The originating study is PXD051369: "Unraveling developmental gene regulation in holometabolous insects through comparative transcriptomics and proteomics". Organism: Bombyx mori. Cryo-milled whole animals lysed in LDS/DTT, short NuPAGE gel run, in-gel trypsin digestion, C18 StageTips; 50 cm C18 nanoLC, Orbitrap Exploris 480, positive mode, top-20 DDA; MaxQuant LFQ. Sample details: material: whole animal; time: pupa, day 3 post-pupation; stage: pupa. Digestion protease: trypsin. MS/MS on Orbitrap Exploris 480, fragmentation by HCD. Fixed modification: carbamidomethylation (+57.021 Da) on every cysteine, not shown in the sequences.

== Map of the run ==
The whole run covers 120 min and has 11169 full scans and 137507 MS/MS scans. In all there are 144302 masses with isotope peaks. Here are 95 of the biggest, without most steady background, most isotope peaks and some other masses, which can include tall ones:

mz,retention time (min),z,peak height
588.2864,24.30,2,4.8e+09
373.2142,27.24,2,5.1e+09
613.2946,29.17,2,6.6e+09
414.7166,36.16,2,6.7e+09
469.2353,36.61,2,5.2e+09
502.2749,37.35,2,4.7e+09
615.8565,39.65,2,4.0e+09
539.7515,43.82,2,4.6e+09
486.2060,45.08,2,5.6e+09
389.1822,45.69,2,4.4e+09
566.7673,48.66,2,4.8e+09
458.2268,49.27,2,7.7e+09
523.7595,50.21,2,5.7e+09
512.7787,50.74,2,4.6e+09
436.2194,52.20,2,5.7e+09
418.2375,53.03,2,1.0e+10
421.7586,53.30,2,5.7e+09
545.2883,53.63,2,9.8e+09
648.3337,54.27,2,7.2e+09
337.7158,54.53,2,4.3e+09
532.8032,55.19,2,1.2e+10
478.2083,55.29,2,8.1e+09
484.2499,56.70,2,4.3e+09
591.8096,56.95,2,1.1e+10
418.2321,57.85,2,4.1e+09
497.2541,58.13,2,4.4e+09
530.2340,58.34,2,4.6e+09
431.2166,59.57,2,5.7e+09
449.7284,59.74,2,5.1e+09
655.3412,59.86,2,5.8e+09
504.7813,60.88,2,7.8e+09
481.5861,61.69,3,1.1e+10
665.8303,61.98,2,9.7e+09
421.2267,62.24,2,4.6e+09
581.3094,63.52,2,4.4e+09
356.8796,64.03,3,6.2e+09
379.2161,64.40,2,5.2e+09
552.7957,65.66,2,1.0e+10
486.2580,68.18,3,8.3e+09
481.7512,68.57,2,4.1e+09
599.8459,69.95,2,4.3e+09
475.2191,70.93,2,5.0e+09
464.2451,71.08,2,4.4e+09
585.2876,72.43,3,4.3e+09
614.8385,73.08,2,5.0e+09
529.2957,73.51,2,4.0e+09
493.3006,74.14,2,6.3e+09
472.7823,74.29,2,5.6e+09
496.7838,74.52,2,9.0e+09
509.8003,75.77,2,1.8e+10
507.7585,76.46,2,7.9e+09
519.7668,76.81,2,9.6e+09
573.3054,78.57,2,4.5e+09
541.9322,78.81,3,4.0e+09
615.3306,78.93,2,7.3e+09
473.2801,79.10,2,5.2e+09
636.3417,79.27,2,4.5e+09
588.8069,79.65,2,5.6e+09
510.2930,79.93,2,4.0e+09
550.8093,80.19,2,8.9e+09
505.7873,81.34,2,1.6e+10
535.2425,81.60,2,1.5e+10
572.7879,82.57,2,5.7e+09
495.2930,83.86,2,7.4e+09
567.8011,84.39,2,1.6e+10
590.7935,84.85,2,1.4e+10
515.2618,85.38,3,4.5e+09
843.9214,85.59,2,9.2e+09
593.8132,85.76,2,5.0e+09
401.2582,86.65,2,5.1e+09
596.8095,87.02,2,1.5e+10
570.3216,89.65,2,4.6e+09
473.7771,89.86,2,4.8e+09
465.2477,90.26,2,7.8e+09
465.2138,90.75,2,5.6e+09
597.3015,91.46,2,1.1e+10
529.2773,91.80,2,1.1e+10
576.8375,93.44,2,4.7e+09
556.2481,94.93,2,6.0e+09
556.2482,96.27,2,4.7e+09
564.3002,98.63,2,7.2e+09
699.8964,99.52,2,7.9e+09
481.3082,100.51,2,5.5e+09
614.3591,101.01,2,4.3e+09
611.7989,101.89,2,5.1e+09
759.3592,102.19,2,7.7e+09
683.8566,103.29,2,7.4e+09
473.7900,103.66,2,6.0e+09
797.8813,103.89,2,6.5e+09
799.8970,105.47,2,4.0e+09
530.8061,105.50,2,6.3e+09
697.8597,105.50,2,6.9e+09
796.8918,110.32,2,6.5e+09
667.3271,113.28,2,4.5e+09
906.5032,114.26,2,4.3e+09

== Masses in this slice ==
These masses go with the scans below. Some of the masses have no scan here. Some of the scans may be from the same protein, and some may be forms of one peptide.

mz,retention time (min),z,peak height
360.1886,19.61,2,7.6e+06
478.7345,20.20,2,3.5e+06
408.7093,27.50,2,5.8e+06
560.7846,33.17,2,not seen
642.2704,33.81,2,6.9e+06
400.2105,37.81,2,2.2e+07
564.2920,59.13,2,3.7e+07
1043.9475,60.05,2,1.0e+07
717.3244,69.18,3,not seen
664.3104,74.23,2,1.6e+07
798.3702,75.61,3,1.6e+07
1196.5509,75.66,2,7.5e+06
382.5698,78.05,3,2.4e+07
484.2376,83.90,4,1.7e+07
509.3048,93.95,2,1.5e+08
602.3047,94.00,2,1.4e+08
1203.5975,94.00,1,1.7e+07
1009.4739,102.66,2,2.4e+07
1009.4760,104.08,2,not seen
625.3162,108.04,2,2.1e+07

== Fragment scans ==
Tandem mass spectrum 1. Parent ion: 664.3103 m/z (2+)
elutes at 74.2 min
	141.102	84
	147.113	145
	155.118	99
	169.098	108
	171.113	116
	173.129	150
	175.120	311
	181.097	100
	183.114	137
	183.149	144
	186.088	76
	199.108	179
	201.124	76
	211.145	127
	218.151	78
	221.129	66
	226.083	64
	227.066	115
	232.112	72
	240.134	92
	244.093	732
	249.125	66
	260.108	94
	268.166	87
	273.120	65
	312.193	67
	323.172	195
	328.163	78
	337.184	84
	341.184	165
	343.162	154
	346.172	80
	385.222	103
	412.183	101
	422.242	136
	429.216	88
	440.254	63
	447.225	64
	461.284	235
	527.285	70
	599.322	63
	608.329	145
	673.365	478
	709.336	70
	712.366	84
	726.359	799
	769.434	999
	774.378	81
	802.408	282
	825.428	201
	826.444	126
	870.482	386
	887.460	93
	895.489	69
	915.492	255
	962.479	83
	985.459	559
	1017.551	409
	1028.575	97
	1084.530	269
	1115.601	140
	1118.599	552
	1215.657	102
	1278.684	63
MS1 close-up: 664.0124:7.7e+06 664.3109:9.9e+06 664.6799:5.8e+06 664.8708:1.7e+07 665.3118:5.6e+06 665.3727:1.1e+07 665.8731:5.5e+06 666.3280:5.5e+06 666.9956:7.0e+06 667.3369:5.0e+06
Assignment: DQVCVPSYGFR (confidence 0.99)
Identified fragments:
175.120: y_1
226.083: b_2-18
227.066: b_2-17
244.093: b_2
343.162: b_3
447.225: int(VPSY)
709.336: y_6-17
726.359: y_6
825.428: y_7
985.459: y_8
1084.530: y_9
Looks chimeric with: LPTFTPQQIQR/2 at m/z 664.87, with b_2 211.145, b_3 312.193, y_6 769.434, y_7 870.482, y_8 1017.551, y_9 1118.599, y_10 1215.657

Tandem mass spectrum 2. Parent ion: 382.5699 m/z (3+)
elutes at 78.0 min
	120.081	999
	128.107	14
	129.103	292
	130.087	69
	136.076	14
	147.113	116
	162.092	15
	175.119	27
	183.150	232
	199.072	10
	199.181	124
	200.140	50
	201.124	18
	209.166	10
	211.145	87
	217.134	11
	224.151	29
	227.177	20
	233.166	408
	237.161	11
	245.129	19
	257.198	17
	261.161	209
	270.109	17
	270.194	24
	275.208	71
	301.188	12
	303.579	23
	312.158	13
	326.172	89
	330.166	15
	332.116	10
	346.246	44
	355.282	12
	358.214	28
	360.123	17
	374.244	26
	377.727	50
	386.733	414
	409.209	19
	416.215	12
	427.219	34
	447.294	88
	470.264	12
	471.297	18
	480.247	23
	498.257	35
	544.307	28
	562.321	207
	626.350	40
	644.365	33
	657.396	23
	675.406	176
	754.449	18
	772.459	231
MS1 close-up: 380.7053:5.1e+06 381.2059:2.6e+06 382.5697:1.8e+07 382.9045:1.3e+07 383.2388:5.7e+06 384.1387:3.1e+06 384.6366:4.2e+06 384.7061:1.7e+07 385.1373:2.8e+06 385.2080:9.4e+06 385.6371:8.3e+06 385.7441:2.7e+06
Assignment: FLIPLDTAKK (confidence 0.99)
Identified fragments:
120.081: imm(F)
129.103: y_1-18
130.087: y_1-17
147.113: y_1
183.150: int(IP-28)
199.181: int(LI-28)
200.140: int(AK)
211.145: int(IP)
224.151: y_4^2
227.177: int(LI)
233.166: a_2
257.198: y_2-18
261.161: b_2
275.208: y_2
301.188: int(TAK)
312.158: int(LDT-18)
326.172: int(PLD)
330.166: int(LDT)
346.246: y_3
374.244: b_3
377.727: y_7-18^2
386.733: y_7^2
416.215: int(DTAK)
427.219: int(PLDT)
447.294: y_4
471.297: b_4
498.257: int(PLDTA)
544.307: y_5-18
562.321: y_5
626.350: int(PLDTAK)
657.396: y_6-18
675.406: y_6
754.449: y_7-18
772.459: y_7

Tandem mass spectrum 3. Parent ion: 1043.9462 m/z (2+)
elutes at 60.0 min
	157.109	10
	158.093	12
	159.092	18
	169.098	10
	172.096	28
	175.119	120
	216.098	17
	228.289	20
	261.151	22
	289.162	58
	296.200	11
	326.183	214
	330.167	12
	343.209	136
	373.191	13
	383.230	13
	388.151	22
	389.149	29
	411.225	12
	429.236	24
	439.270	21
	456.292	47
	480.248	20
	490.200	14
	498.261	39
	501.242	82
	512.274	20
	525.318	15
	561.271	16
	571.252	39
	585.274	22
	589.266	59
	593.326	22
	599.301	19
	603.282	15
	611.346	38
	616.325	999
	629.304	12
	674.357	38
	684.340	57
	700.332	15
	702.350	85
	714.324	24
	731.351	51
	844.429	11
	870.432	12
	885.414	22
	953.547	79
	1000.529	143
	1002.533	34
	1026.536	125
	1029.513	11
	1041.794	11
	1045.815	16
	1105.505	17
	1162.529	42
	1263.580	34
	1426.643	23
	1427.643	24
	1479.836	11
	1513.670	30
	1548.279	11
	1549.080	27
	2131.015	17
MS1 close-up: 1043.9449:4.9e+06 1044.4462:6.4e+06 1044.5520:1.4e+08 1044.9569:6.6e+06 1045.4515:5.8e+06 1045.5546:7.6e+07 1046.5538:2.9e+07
Assignment: NTGDWSYTGGYGQAQPDNR (confidence 0.99)
Identified fragments:
157.109: y_1-18
158.093: y_1-17
159.092: imm(W)
175.119: y_1
216.098: b_2
289.162: y_2
388.151: b_4
501.242: y_4
629.304: y_5
700.332: y_6
885.414: y_8
1105.505: y_10
1162.529: y_11
1263.580: y_12
1426.643: y_13
1427.643: y_13 isotope
1513.670: y_14

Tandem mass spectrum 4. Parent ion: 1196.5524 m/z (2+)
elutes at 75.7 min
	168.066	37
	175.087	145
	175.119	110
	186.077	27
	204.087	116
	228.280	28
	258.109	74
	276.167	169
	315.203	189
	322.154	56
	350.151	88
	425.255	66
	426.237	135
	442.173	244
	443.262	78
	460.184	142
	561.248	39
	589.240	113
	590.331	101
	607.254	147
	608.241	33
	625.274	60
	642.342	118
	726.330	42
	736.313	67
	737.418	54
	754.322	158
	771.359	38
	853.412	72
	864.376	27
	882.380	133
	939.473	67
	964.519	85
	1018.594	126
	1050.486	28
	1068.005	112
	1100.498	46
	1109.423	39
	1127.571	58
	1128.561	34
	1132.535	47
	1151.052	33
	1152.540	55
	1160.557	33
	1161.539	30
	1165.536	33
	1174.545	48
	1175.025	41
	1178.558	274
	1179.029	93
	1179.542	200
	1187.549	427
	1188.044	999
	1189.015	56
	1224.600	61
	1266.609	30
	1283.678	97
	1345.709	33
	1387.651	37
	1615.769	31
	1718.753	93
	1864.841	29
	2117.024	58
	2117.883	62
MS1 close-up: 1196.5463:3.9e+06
Assignment: QEATQECFDRYPLYVSETR (confidence 0.90)
Identified fragments:
175.119: y_1
258.109: b_2
276.167: y_2
642.342: y_10^2
754.322: b_12-18^2
853.412: y_13^2
964.519: y_8
1068.005: y_17^2
1100.498: b_18-18^2
1109.423: b_9
1127.571: y_9
1132.535: y_18^2
1187.549: precursor-18^2
1188.044: precursor-17^2
1283.678: y_10

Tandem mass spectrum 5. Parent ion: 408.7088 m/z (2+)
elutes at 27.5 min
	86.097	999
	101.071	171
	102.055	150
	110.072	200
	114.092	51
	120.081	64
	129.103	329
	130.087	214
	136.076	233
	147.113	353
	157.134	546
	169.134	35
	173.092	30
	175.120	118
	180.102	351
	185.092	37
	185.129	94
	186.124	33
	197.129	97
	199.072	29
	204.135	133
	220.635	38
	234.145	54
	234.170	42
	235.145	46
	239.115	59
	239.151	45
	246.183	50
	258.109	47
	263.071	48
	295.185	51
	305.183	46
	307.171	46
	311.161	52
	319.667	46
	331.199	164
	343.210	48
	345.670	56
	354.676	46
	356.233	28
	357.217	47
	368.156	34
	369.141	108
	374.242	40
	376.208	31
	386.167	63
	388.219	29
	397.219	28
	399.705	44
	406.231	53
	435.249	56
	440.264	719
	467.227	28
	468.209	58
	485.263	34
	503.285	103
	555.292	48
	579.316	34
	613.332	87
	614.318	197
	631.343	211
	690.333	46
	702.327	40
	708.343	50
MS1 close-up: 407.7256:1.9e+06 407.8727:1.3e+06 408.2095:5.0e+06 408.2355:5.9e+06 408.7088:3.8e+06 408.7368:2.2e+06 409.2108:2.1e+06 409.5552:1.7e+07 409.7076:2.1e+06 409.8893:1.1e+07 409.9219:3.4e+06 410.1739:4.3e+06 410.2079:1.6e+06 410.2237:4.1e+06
Assignment: LM(+15.99)DPPAR selected as M+1 (confidence 0.99)
Identified fragments:
86.097: imm(L/I)
175.120: y_1
197.129: b_2-64
220.635: y_4^2
343.210: y_3
376.208: precursor-64^2
440.264: y_4
555.292: y_5
702.327: y_6

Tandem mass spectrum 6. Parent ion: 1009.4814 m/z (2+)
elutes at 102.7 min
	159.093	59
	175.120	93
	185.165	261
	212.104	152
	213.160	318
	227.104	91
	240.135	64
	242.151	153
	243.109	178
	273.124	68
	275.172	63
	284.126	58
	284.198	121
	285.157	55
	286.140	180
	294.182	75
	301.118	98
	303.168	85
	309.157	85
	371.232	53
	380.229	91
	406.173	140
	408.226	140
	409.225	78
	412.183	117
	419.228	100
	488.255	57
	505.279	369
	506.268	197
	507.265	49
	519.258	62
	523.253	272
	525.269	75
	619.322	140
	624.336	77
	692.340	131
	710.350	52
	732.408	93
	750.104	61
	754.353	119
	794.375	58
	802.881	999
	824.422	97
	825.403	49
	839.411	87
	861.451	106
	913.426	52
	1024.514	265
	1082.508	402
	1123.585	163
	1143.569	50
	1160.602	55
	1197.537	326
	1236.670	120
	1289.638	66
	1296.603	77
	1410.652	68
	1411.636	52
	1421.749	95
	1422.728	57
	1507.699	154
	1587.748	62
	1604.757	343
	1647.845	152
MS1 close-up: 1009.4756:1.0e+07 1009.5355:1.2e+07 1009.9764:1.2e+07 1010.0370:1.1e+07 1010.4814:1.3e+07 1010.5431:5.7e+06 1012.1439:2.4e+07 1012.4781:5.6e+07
Assignment: GDLQPPNVN(+0.98)GWFWSGSGAK (confidence 0.90)
Identified fragments:
159.093: imm(W)
275.172: y_3
286.140: b_3
309.157: int(PPN)
408.226: int(PPNV)
419.228: y_5
523.253: int(PPNVN(+0.98))
692.340: y_7
754.353: y_14^2
794.375: y_15-17^2
802.881: y_15^2
839.411: y_8
1082.508: y_10
1197.537: y_11
1296.603: y_12
1410.652: y_13
1507.699: y_14
1604.757: y_15

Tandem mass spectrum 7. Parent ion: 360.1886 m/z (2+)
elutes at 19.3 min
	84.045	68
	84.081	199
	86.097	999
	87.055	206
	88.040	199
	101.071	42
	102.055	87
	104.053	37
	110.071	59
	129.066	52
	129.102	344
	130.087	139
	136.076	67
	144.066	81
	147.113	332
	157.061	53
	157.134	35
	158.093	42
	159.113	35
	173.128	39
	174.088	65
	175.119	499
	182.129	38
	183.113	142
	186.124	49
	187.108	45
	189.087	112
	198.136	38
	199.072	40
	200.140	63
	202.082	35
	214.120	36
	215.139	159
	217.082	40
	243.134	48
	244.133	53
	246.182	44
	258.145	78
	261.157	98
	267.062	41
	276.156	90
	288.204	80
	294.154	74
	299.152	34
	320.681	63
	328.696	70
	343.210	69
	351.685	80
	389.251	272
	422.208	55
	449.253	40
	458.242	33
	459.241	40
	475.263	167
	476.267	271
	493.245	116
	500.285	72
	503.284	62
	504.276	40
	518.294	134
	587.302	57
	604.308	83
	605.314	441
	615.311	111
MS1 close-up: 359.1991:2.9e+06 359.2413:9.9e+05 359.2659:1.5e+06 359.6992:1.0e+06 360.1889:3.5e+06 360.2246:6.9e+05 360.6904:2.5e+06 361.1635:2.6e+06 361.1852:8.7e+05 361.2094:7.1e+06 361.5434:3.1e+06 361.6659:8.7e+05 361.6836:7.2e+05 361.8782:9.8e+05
Assignment: (+42.01)-SSGGKNK (confidence 0.70); or other (confidence 0.30)
Identified fragments:
84.081: imm(K-17)
87.055: imm(N)
102.055: a_1
129.102: y_1-18
130.087: y_1-17
147.113: y_1
189.087: a_2
199.072: b_2-18
217.082: b_2
244.133: y_2-17
261.157: y_2
389.251: y_3

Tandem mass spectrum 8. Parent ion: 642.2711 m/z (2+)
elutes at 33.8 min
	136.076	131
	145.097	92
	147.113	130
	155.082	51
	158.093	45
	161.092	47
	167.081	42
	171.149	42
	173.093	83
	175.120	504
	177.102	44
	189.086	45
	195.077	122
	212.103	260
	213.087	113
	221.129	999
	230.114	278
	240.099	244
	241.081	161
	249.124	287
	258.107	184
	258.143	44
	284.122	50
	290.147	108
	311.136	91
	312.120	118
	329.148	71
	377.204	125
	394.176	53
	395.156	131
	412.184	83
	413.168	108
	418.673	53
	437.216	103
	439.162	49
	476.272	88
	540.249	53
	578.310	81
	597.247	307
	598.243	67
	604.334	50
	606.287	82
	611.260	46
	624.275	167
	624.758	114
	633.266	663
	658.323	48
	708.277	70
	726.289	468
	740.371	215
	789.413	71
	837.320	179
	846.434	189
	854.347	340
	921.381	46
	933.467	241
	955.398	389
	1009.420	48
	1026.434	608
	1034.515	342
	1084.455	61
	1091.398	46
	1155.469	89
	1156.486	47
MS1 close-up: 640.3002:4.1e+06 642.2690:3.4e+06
Assignment: QEATQECFDR (confidence 0.99)
Identified fragments:
145.097: int(AT-28)
155.082: int(AT-18)
158.093: y_1-17
173.093: int(AT)
175.120: y_1
230.114: a_2
240.099: b_2-18
241.081: b_2-17
258.107: b_2
290.147: y_2
311.136: b_3-18
312.120: b_3-17
329.148: b_3
412.184: b_4-18
413.168: b_4-17
418.673: y_6-18^2
437.216: y_3
597.247: y_4
633.266: precursor-18^2
708.277: y_5-18
726.289: y_5
837.320: y_6-17
854.347: y_6
955.398: y_7
1026.434: y_8
1155.469: y_9
Looks chimeric with: TFTSGGQQVTEK/2 at m/z 641.82, with y_1 147.113, b_2 249.124, y_3 377.204, y_4 476.272, y_5 604.334, y_7 789.413, y_8 846.434, y_9 933.467, y_10 1034.515

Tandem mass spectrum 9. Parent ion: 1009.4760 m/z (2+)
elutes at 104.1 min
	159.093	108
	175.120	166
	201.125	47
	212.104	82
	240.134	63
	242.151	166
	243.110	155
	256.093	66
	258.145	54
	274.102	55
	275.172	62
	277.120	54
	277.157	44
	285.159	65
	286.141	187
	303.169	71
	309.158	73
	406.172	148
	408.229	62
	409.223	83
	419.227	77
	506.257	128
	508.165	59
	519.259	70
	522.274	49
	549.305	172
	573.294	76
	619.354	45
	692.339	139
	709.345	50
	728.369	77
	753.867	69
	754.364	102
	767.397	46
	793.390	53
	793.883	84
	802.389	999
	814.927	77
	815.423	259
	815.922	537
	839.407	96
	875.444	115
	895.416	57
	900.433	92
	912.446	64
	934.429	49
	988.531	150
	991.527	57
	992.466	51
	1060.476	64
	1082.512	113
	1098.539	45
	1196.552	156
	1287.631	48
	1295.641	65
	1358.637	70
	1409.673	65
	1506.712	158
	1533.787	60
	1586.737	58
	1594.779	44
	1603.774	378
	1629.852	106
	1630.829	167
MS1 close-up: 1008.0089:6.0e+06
Same precursor as scan 6. A modification may sit on another residue here, which would move the fragments between the two sites. Recurring here: scan 6's b_3, y_3, y_5, y_7, y_8 and y_10.
Assignment: GDLQ(+0.98)PPNVNGWFWSGSGAK (confidence 0.70); or GDLQPPNVNGWFWSGSGAK selected as M+1 (confidence 0.20)
The extra dalton could be deamidation or an isotope peak.
Identified fragments, taking the likeliest candidate:
159.093: imm(W)
201.125: y_2-17
212.104: int(PN)
258.145: a_3
275.172: y_3
286.141: b_3
309.158: int(PPN)
408.229: int(PPNV)
419.227: y_5
506.257: y_6
692.339: y_7
753.867: y_14^2
754.364: y_14^2 isotope
793.390: y_15-18^2
793.883: y_15-17^2
802.389: y_15^2
839.407: y_8
1082.512: y_10
1196.552: y_11
1409.673: y_13
1506.712: y_14
1586.737: y_15-17
1603.774: y_15

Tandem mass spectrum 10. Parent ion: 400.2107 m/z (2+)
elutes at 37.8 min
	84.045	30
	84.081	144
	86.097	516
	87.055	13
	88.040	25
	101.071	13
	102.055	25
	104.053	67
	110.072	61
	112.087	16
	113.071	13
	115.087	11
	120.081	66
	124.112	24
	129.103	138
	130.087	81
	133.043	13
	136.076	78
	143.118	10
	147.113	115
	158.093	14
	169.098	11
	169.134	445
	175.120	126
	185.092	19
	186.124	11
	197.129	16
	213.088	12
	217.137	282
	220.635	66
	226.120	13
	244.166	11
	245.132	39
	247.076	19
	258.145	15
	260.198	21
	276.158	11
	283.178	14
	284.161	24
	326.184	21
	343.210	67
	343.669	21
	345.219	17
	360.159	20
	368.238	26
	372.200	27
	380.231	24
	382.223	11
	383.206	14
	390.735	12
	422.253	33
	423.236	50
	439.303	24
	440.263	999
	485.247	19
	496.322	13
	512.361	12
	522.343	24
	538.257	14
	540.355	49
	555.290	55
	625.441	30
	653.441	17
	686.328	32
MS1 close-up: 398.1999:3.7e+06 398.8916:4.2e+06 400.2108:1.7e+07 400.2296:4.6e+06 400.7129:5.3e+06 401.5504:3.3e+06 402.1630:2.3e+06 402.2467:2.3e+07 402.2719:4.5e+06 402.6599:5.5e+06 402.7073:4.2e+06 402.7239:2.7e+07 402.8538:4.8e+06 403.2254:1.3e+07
Assignment: LMDPPAR (confidence 0.80); or other (confidence 0.20)
Identified fragments:
86.097: imm(L/I)
88.040: imm(D)
104.053: imm(M)
112.087: imm(R-17)
158.093: y_1-17
169.098: int(PA)
175.120: y_1
185.092: int(DP-28)
213.088: int(DP)
217.137: a_2
220.635: y_4^2
245.132: b_2
247.076: int(MD)
326.184: y_3-17
343.210: y_3
343.669: y_6^2
360.159: b_3
422.253: y_4-18
423.236: y_4-17
440.263: y_4
555.290: y_5
686.328: y_6

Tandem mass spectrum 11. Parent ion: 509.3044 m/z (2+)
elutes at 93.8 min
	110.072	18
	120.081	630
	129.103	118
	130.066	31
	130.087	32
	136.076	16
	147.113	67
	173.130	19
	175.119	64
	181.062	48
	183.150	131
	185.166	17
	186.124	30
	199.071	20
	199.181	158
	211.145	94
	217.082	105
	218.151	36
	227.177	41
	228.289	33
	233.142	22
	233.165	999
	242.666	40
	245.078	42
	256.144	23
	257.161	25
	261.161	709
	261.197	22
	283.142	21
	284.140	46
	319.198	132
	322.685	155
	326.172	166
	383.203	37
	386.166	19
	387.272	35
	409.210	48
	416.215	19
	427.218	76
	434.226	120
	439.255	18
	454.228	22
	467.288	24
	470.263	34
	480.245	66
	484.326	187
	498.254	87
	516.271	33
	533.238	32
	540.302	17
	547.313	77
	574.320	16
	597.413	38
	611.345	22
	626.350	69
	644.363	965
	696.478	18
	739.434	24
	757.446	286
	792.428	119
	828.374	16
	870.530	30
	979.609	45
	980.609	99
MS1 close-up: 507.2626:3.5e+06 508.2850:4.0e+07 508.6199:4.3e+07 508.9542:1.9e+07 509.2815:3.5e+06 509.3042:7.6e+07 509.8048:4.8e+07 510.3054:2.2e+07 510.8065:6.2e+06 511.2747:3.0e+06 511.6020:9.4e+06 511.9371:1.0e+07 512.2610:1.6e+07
Compared with scan 2, the neutral mass is about 128.09 Da lighter. Shared peaks include scan 2's b_2 and y_1. Moved by the same mass: scan 2's y_3 to 218.151 (y_2 here), y_4 to 319.198 (y_3 here), y_5 to 434.226 (y_4 here), y_6 to 547.313 (y_5 here), y_7 to 644.363 (y_6 here).
Assignment: FLIPLDTAK (confidence 0.99)
Identified fragments:
120.081: imm(F)
129.103: y_1-18
130.087: y_1-17
147.113: y_1
183.150: int(IP-28)
199.071: int(DT-18)
199.181: int(LI-28)
211.145: int(IP)
217.082: int(DT)
218.151: y_2
227.177: int(LI)
233.165: a_2
261.161: b_2
319.198: y_3
322.685: y_6^2
326.172: int(PLD)
416.215: y_4-18
427.218: int(PLDT)
434.226: y_4
439.255: int(IPLD)
498.254: int(PLDTA)
547.313: y_5
626.350: y_6-18
644.363: y_6
739.434: y_7-18
757.446: y_7
870.530: y_8
Looks chimeric with: DENGKPWVLPIVR/3 at m/z 508.29, with y_1 175.119, b_2 245.078, y_3 387.272, y_4 484.326, y_5 597.413, y_6 696.478, y_8 979.609

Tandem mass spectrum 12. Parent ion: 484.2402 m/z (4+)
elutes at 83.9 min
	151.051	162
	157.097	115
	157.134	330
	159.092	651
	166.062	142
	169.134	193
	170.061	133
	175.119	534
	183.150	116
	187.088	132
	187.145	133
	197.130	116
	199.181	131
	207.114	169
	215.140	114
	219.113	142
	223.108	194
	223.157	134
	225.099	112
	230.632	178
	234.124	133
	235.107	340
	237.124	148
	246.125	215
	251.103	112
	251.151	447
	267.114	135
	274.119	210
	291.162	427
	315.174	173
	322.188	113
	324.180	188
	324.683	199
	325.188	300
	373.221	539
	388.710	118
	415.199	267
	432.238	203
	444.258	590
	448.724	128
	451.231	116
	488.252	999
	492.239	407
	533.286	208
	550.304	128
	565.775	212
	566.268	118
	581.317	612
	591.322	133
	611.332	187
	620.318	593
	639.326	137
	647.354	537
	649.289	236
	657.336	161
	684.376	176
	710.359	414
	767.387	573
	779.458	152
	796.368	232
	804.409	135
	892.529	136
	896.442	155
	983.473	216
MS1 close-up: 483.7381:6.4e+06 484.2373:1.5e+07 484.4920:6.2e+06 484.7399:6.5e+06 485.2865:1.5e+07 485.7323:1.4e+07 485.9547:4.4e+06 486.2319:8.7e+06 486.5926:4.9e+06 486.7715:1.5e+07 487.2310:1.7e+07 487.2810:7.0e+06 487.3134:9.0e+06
Assignment: GVLHSYFFSWEHAPTR (confidence 0.99)
Identified fragments:
157.097: b_2
159.092: imm(W)
175.119: y_1
291.162: y_5^2
373.221: y_3
444.258: y_4
448.724: y_7^2
492.239: y_8^2
565.775: y_9^2
581.317: y_5
639.326: b_6-18
657.336: b_6
710.359: y_6
804.409: b_7
896.442: y_7
983.473: y_8

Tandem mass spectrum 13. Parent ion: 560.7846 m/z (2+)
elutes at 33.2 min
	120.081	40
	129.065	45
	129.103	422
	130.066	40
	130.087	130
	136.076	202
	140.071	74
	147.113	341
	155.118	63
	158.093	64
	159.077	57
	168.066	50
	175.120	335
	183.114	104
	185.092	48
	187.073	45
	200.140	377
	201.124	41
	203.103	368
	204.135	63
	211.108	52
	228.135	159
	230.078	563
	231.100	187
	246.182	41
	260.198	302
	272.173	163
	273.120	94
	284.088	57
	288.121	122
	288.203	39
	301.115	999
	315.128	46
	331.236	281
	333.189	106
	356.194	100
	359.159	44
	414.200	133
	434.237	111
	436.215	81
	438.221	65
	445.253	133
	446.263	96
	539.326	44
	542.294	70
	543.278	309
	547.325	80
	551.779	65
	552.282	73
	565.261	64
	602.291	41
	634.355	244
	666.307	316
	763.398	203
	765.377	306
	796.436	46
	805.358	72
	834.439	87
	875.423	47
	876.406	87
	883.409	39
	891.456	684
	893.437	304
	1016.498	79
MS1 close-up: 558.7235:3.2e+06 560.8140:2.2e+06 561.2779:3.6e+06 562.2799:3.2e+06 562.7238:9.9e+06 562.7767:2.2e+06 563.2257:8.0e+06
Assignment: NLQVTESSSR (confidence 0.98)
Identified fragments:
158.093: y_1-17
175.120: y_1
200.140: a_2
211.108: b_2-17
228.135: b_2
356.194: b_3
436.215: y_4
438.221: y_8-18^2
551.779: precursor-18^2
552.282: precursor-18^2 isotope
565.261: y_5
666.307: y_6
765.377: y_7
875.423: y_8-18
876.406: y_8-17
893.437: y_8

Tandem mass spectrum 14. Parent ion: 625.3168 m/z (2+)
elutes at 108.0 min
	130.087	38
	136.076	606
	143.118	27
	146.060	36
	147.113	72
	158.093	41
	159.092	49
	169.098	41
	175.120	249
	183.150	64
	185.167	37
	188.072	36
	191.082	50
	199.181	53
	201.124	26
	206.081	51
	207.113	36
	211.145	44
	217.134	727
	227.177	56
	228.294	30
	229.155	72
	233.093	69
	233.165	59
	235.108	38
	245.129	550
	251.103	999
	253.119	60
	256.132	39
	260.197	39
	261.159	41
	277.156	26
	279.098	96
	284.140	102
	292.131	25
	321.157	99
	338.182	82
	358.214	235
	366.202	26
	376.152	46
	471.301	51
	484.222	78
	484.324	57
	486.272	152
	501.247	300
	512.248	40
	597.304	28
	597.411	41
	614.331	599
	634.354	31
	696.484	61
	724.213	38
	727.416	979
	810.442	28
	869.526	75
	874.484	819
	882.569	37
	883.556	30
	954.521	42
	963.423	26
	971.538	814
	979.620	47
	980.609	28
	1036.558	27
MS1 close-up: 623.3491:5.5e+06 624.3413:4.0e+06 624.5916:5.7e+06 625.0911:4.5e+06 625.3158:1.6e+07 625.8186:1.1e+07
Assignment: DYPFLLYYR (confidence 0.99)
Identified fragments:
136.076: imm(Y)
158.093: y_1-17
175.120: y_1
199.181: int(LL-28)
217.134: int(PF-28)
227.177: int(LL)
233.165: int(FL-28)
245.129: int(PF)
251.103: a_2
261.159: int(FL)
277.156: int(LY)
279.098: b_2
321.157: y_2-17
338.182: y_2
358.214: int(PFL)
376.152: b_3
471.301: int(PFLL)
484.222: y_3-17
486.272: y_7^2
501.247: y_3
597.304: y_4-17
614.331: y_4
727.416: y_5
874.484: y_6
971.538: y_7

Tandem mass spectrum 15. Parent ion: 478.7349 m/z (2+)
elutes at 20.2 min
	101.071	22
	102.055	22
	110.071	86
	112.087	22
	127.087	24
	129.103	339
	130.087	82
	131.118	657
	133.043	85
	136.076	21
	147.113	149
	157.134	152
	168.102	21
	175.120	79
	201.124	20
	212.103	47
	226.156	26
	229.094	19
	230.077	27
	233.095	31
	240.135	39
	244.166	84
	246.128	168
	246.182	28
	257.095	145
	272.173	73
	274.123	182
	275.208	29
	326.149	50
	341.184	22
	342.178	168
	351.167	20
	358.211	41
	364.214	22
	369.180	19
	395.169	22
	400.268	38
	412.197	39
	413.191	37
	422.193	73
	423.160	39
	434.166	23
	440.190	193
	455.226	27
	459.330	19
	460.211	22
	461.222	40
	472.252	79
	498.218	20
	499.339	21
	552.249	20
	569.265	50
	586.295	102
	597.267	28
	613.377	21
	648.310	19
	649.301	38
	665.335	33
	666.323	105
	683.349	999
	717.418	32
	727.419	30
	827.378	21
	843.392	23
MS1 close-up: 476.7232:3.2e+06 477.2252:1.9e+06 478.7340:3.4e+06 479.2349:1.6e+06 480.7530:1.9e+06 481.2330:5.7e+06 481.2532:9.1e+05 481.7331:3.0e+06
Assignment: LCPNNNPK (confidence 0.99)
Identified fragments:
129.103: y_1-18
130.087: y_1-17
133.043: imm(C(cam))
147.113: y_1
212.103: int(PN)
226.156: y_2-18
229.094: int(NN)
244.166: y_2
246.128: a_2
274.123: b_2
326.149: int(PNN)
341.184: y_3-17
342.178: y_6^2
358.211: y_3
422.193: y_7^2
440.190: int(PNNN)
455.226: y_4-17
472.252: y_4
569.265: y_5-17
586.295: y_5
666.323: y_6-17
683.349: y_6

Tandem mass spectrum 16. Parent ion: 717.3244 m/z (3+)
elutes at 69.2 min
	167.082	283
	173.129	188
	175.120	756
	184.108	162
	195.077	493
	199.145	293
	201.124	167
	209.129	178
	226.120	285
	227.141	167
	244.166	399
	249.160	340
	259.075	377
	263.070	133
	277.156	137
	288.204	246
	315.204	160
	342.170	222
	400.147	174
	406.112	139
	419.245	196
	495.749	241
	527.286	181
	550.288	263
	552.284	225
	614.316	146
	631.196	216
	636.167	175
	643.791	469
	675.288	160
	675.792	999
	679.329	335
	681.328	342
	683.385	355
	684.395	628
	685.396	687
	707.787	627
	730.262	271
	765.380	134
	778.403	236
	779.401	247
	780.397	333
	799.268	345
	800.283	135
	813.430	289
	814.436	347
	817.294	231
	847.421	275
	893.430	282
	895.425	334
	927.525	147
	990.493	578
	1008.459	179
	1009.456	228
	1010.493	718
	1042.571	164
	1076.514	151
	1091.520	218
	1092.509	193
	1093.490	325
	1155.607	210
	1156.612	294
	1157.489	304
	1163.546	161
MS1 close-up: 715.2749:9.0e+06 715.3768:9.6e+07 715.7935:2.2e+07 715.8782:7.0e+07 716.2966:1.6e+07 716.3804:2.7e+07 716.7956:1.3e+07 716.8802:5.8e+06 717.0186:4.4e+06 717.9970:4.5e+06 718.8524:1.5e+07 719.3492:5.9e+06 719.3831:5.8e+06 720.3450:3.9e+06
Assignment: HCM(+15.99)DAVSLETPQENEFVK (confidence 0.90)
Identified fragments:
400.147: b_7-18^2
495.749: y_8^2
631.196: b_5
730.262: b_6
765.380: y_6
817.294: b_7
893.430: y_7
990.493: y_8
1091.520: y_9

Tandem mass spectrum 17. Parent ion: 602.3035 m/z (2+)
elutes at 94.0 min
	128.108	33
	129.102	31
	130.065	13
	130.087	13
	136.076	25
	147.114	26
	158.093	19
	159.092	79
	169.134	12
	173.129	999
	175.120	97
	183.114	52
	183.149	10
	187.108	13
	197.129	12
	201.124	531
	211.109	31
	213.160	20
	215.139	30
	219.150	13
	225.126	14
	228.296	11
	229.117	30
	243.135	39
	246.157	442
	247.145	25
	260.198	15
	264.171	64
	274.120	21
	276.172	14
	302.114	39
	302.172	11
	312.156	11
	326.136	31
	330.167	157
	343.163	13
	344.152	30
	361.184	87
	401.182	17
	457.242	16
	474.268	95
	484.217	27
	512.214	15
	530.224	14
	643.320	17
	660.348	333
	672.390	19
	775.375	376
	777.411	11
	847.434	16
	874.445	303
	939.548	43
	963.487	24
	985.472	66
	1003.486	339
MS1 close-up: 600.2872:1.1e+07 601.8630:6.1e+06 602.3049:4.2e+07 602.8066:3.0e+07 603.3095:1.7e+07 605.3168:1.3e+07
Assignment: SLEVDWLDAR (confidence 0.99)
Identified fragments:
158.093: y_1-17
159.092: imm(W)
173.129: a_2
175.120: y_1
183.114: b_2-18
201.124: b_2
211.109: int(EV-18)
215.139: int(LE-28)
225.126: int(LE-18)
229.117: int(EV)
243.135: int(LE)
246.157: y_2
274.120: int(DW-28)
302.114: int(DW)
302.172: a_3
312.156: b_3-18
330.167: b_3
361.184: y_3
401.182: int(VDW)
457.242: y_4-17
474.268: y_4
530.224: int(EVDW)
643.320: y_5-17
660.348: y_5
775.375: y_6
874.445: y_7
985.472: y_8-18
1003.486: y_8

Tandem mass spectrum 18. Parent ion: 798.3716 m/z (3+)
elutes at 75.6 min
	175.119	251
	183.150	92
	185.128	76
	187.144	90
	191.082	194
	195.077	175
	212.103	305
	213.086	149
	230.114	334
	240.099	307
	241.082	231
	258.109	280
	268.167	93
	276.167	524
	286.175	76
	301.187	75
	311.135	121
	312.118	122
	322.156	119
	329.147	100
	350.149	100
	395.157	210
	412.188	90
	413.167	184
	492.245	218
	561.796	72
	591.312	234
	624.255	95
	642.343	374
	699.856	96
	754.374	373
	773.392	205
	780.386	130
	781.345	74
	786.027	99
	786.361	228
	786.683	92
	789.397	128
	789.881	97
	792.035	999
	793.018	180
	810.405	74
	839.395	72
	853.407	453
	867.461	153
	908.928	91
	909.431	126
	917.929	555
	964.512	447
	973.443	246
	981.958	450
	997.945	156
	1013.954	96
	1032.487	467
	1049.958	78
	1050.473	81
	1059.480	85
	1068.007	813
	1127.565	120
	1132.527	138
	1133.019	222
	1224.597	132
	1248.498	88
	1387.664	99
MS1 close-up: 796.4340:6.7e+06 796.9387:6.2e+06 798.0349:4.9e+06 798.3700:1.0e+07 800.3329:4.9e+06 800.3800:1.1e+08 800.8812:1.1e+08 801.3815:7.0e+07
Assignment: QEATQECFDRYPLYVSETR selected as M+1 (confidence 0.99)
Identified fragments:
175.119: y_1
230.114: a_2
240.099: b_2-18
241.082: b_2-17
258.109: b_2
276.167: y_2
311.135: b_3-18
312.118: b_3-17
329.147: b_3
412.188: b_4-18
413.167: b_4-17
492.245: y_4
591.312: y_5
624.255: b_10-18^2
642.343: y_10^2
699.856: y_11^2
754.374: y_6
773.392: y_12^2
792.035: precursor-18^3
853.407: y_13^2
867.461: y_7
908.928: y_14-18^2
909.431: y_14-18^2 isotope
917.929: y_14^2
964.512: y_8
973.443: y_15-17^2
981.958: y_15^2
1032.487: y_16^2
1049.958: b_17-18^2
1059.480: y_17-17^2
1068.007: y_17^2
1132.527: y_18^2
1133.019: y_18^2 isotope
1248.498: b_10-17

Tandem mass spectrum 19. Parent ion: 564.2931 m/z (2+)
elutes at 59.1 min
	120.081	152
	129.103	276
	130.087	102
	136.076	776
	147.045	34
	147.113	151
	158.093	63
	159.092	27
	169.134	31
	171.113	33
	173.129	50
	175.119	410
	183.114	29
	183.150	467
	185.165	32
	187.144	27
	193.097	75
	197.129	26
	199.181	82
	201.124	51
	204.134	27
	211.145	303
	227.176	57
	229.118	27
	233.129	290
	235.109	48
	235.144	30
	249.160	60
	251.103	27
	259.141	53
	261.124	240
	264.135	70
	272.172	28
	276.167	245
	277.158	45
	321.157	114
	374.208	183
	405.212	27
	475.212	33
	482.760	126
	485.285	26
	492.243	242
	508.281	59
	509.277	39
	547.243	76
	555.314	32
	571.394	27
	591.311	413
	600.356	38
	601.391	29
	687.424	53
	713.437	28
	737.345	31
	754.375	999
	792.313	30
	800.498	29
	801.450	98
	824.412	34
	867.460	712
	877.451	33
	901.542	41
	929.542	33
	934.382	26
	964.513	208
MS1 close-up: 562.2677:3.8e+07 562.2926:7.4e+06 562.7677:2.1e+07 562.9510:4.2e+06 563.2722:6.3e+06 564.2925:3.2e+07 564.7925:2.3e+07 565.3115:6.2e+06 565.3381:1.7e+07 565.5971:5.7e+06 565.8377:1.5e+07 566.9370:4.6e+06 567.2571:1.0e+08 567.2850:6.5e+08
Against scan 4, the neutral mass is about 1264.52 Da lighter. Recurring here: scan 4's y_1, y_2 and y_8.
Assignment: YPLYVSETR (confidence 0.99)
Identified fragments:
136.076: imm(Y)
158.093: y_1-17
175.119: y_1
183.150: int(PL-28)
211.145: int(PL)
233.129: a_2
249.160: int(LY-28)
259.141: y_2-17
261.124: b_2
276.167: y_2
277.158: int(LY)
374.208: b_3
405.212: y_3
475.212: y_4-17
482.760: y_8^2
492.243: y_4
591.311: y_5
737.345: y_6-17
754.375: y_6
867.460: y_7
964.513: y_8

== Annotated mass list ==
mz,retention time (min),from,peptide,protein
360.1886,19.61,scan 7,(+42.01)-SSGGKNK (uncertain),"Protein slender lobes (A0A8R2AR09), if the peptide is right"
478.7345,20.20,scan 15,LCPNNNPK,Chitin-binding type-4 domain-containing protein (A0A8R2LYL5)
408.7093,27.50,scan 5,LM(+15.99)DPPAR selected as M+1,Chitin-binding type-4 domain-containing protein (A0A8R2LYL5)
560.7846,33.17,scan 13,NLQVTESSSR,Protein slender lobes (A0A8R2AR09)
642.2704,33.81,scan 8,QEATQECFDR,Chitin-binding type-4 domain-containing protein (A0A8R2LYL5)
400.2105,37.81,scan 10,LMDPPAR (uncertain),"Chitin-binding type-4 domain-containing protein (A0A8R2LYL5), if the peptide is right"
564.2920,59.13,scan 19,YPLYVSETR,Chitin-binding type-4 domain-containing protein (A0A8R2LYL5)
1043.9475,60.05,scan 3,NTGDWSYTGGYGQAQPDNR,C-type lectin domain-containing protein (A0A8R2C7J8)
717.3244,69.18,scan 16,HCM(+15.99)DAVSLETPQENEFVK,C-type lectin domain-containing protein (A0A8R2C7J8)
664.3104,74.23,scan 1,DQVCVPSYGFR,Chitin-binding type-4 domain-containing protein (A0A8R2LYL5)
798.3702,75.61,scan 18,QEATQECFDRYPLYVSETR selected as M+1,Chitin-binding type-4 domain-containing protein (A0A8R2LYL5)
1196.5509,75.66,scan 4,QEATQECFDRYPLYVSETR,Chitin-binding type-4 domain-containing protein (A0A8R2LYL5)
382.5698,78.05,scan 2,FLIPLDTAKK,Chitin-binding type-4 domain-containing protein (A0A8R2LYL5)
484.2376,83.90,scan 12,GVLHSYFFSWEHAPTR,C-type lectin domain-containing protein (A0A8R2C7J8)
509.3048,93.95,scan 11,FLIPLDTAK,Chitin-binding type-4 domain-containing protein (A0A8R2LYL5)
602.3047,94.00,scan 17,SLEVDWLDAR,C-type lectin domain-containing protein (A0A8R2C7J8)
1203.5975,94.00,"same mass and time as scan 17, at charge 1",SLEVDWLDAR,C-type lectin domain-containing protein (A0A8R2C7J8)
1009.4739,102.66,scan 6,GDLQPPNVN(+0.98)GWFWSGSGAK,C-type lectin domain-containing protein (A0A8R2C7J8)
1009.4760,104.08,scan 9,GDLQ(+0.98)PPNVNGWFWSGSGAK (uncertain),C-type lectin domain-containing protein (A0A8R2C7J8)
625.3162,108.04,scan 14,DYPFLLYYR,Chitin-binding type-4 domain-containing protein (A0A8R2LYL5)

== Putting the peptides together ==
- Scans 1, 2, 4, 5, 8, 11, 14, 15, 18 and 19: 9 peptides of Chitin-binding type-4 domain-containing protein (A0A8R2LYL5). These scans cover residues 37-43, 132-158, 162-171, 245-253 and 299-309 of its 375 residues. Scan 10 may belong here too.
- Scans 3, 6, 9, 12, 16 and 17: 5 peptides of C-type lectin domain-containing protein (100329158, A0A8R2C7J8). These scans cover residues 92-117, 123-140, 166-184 and 192-210 of its 266 residues.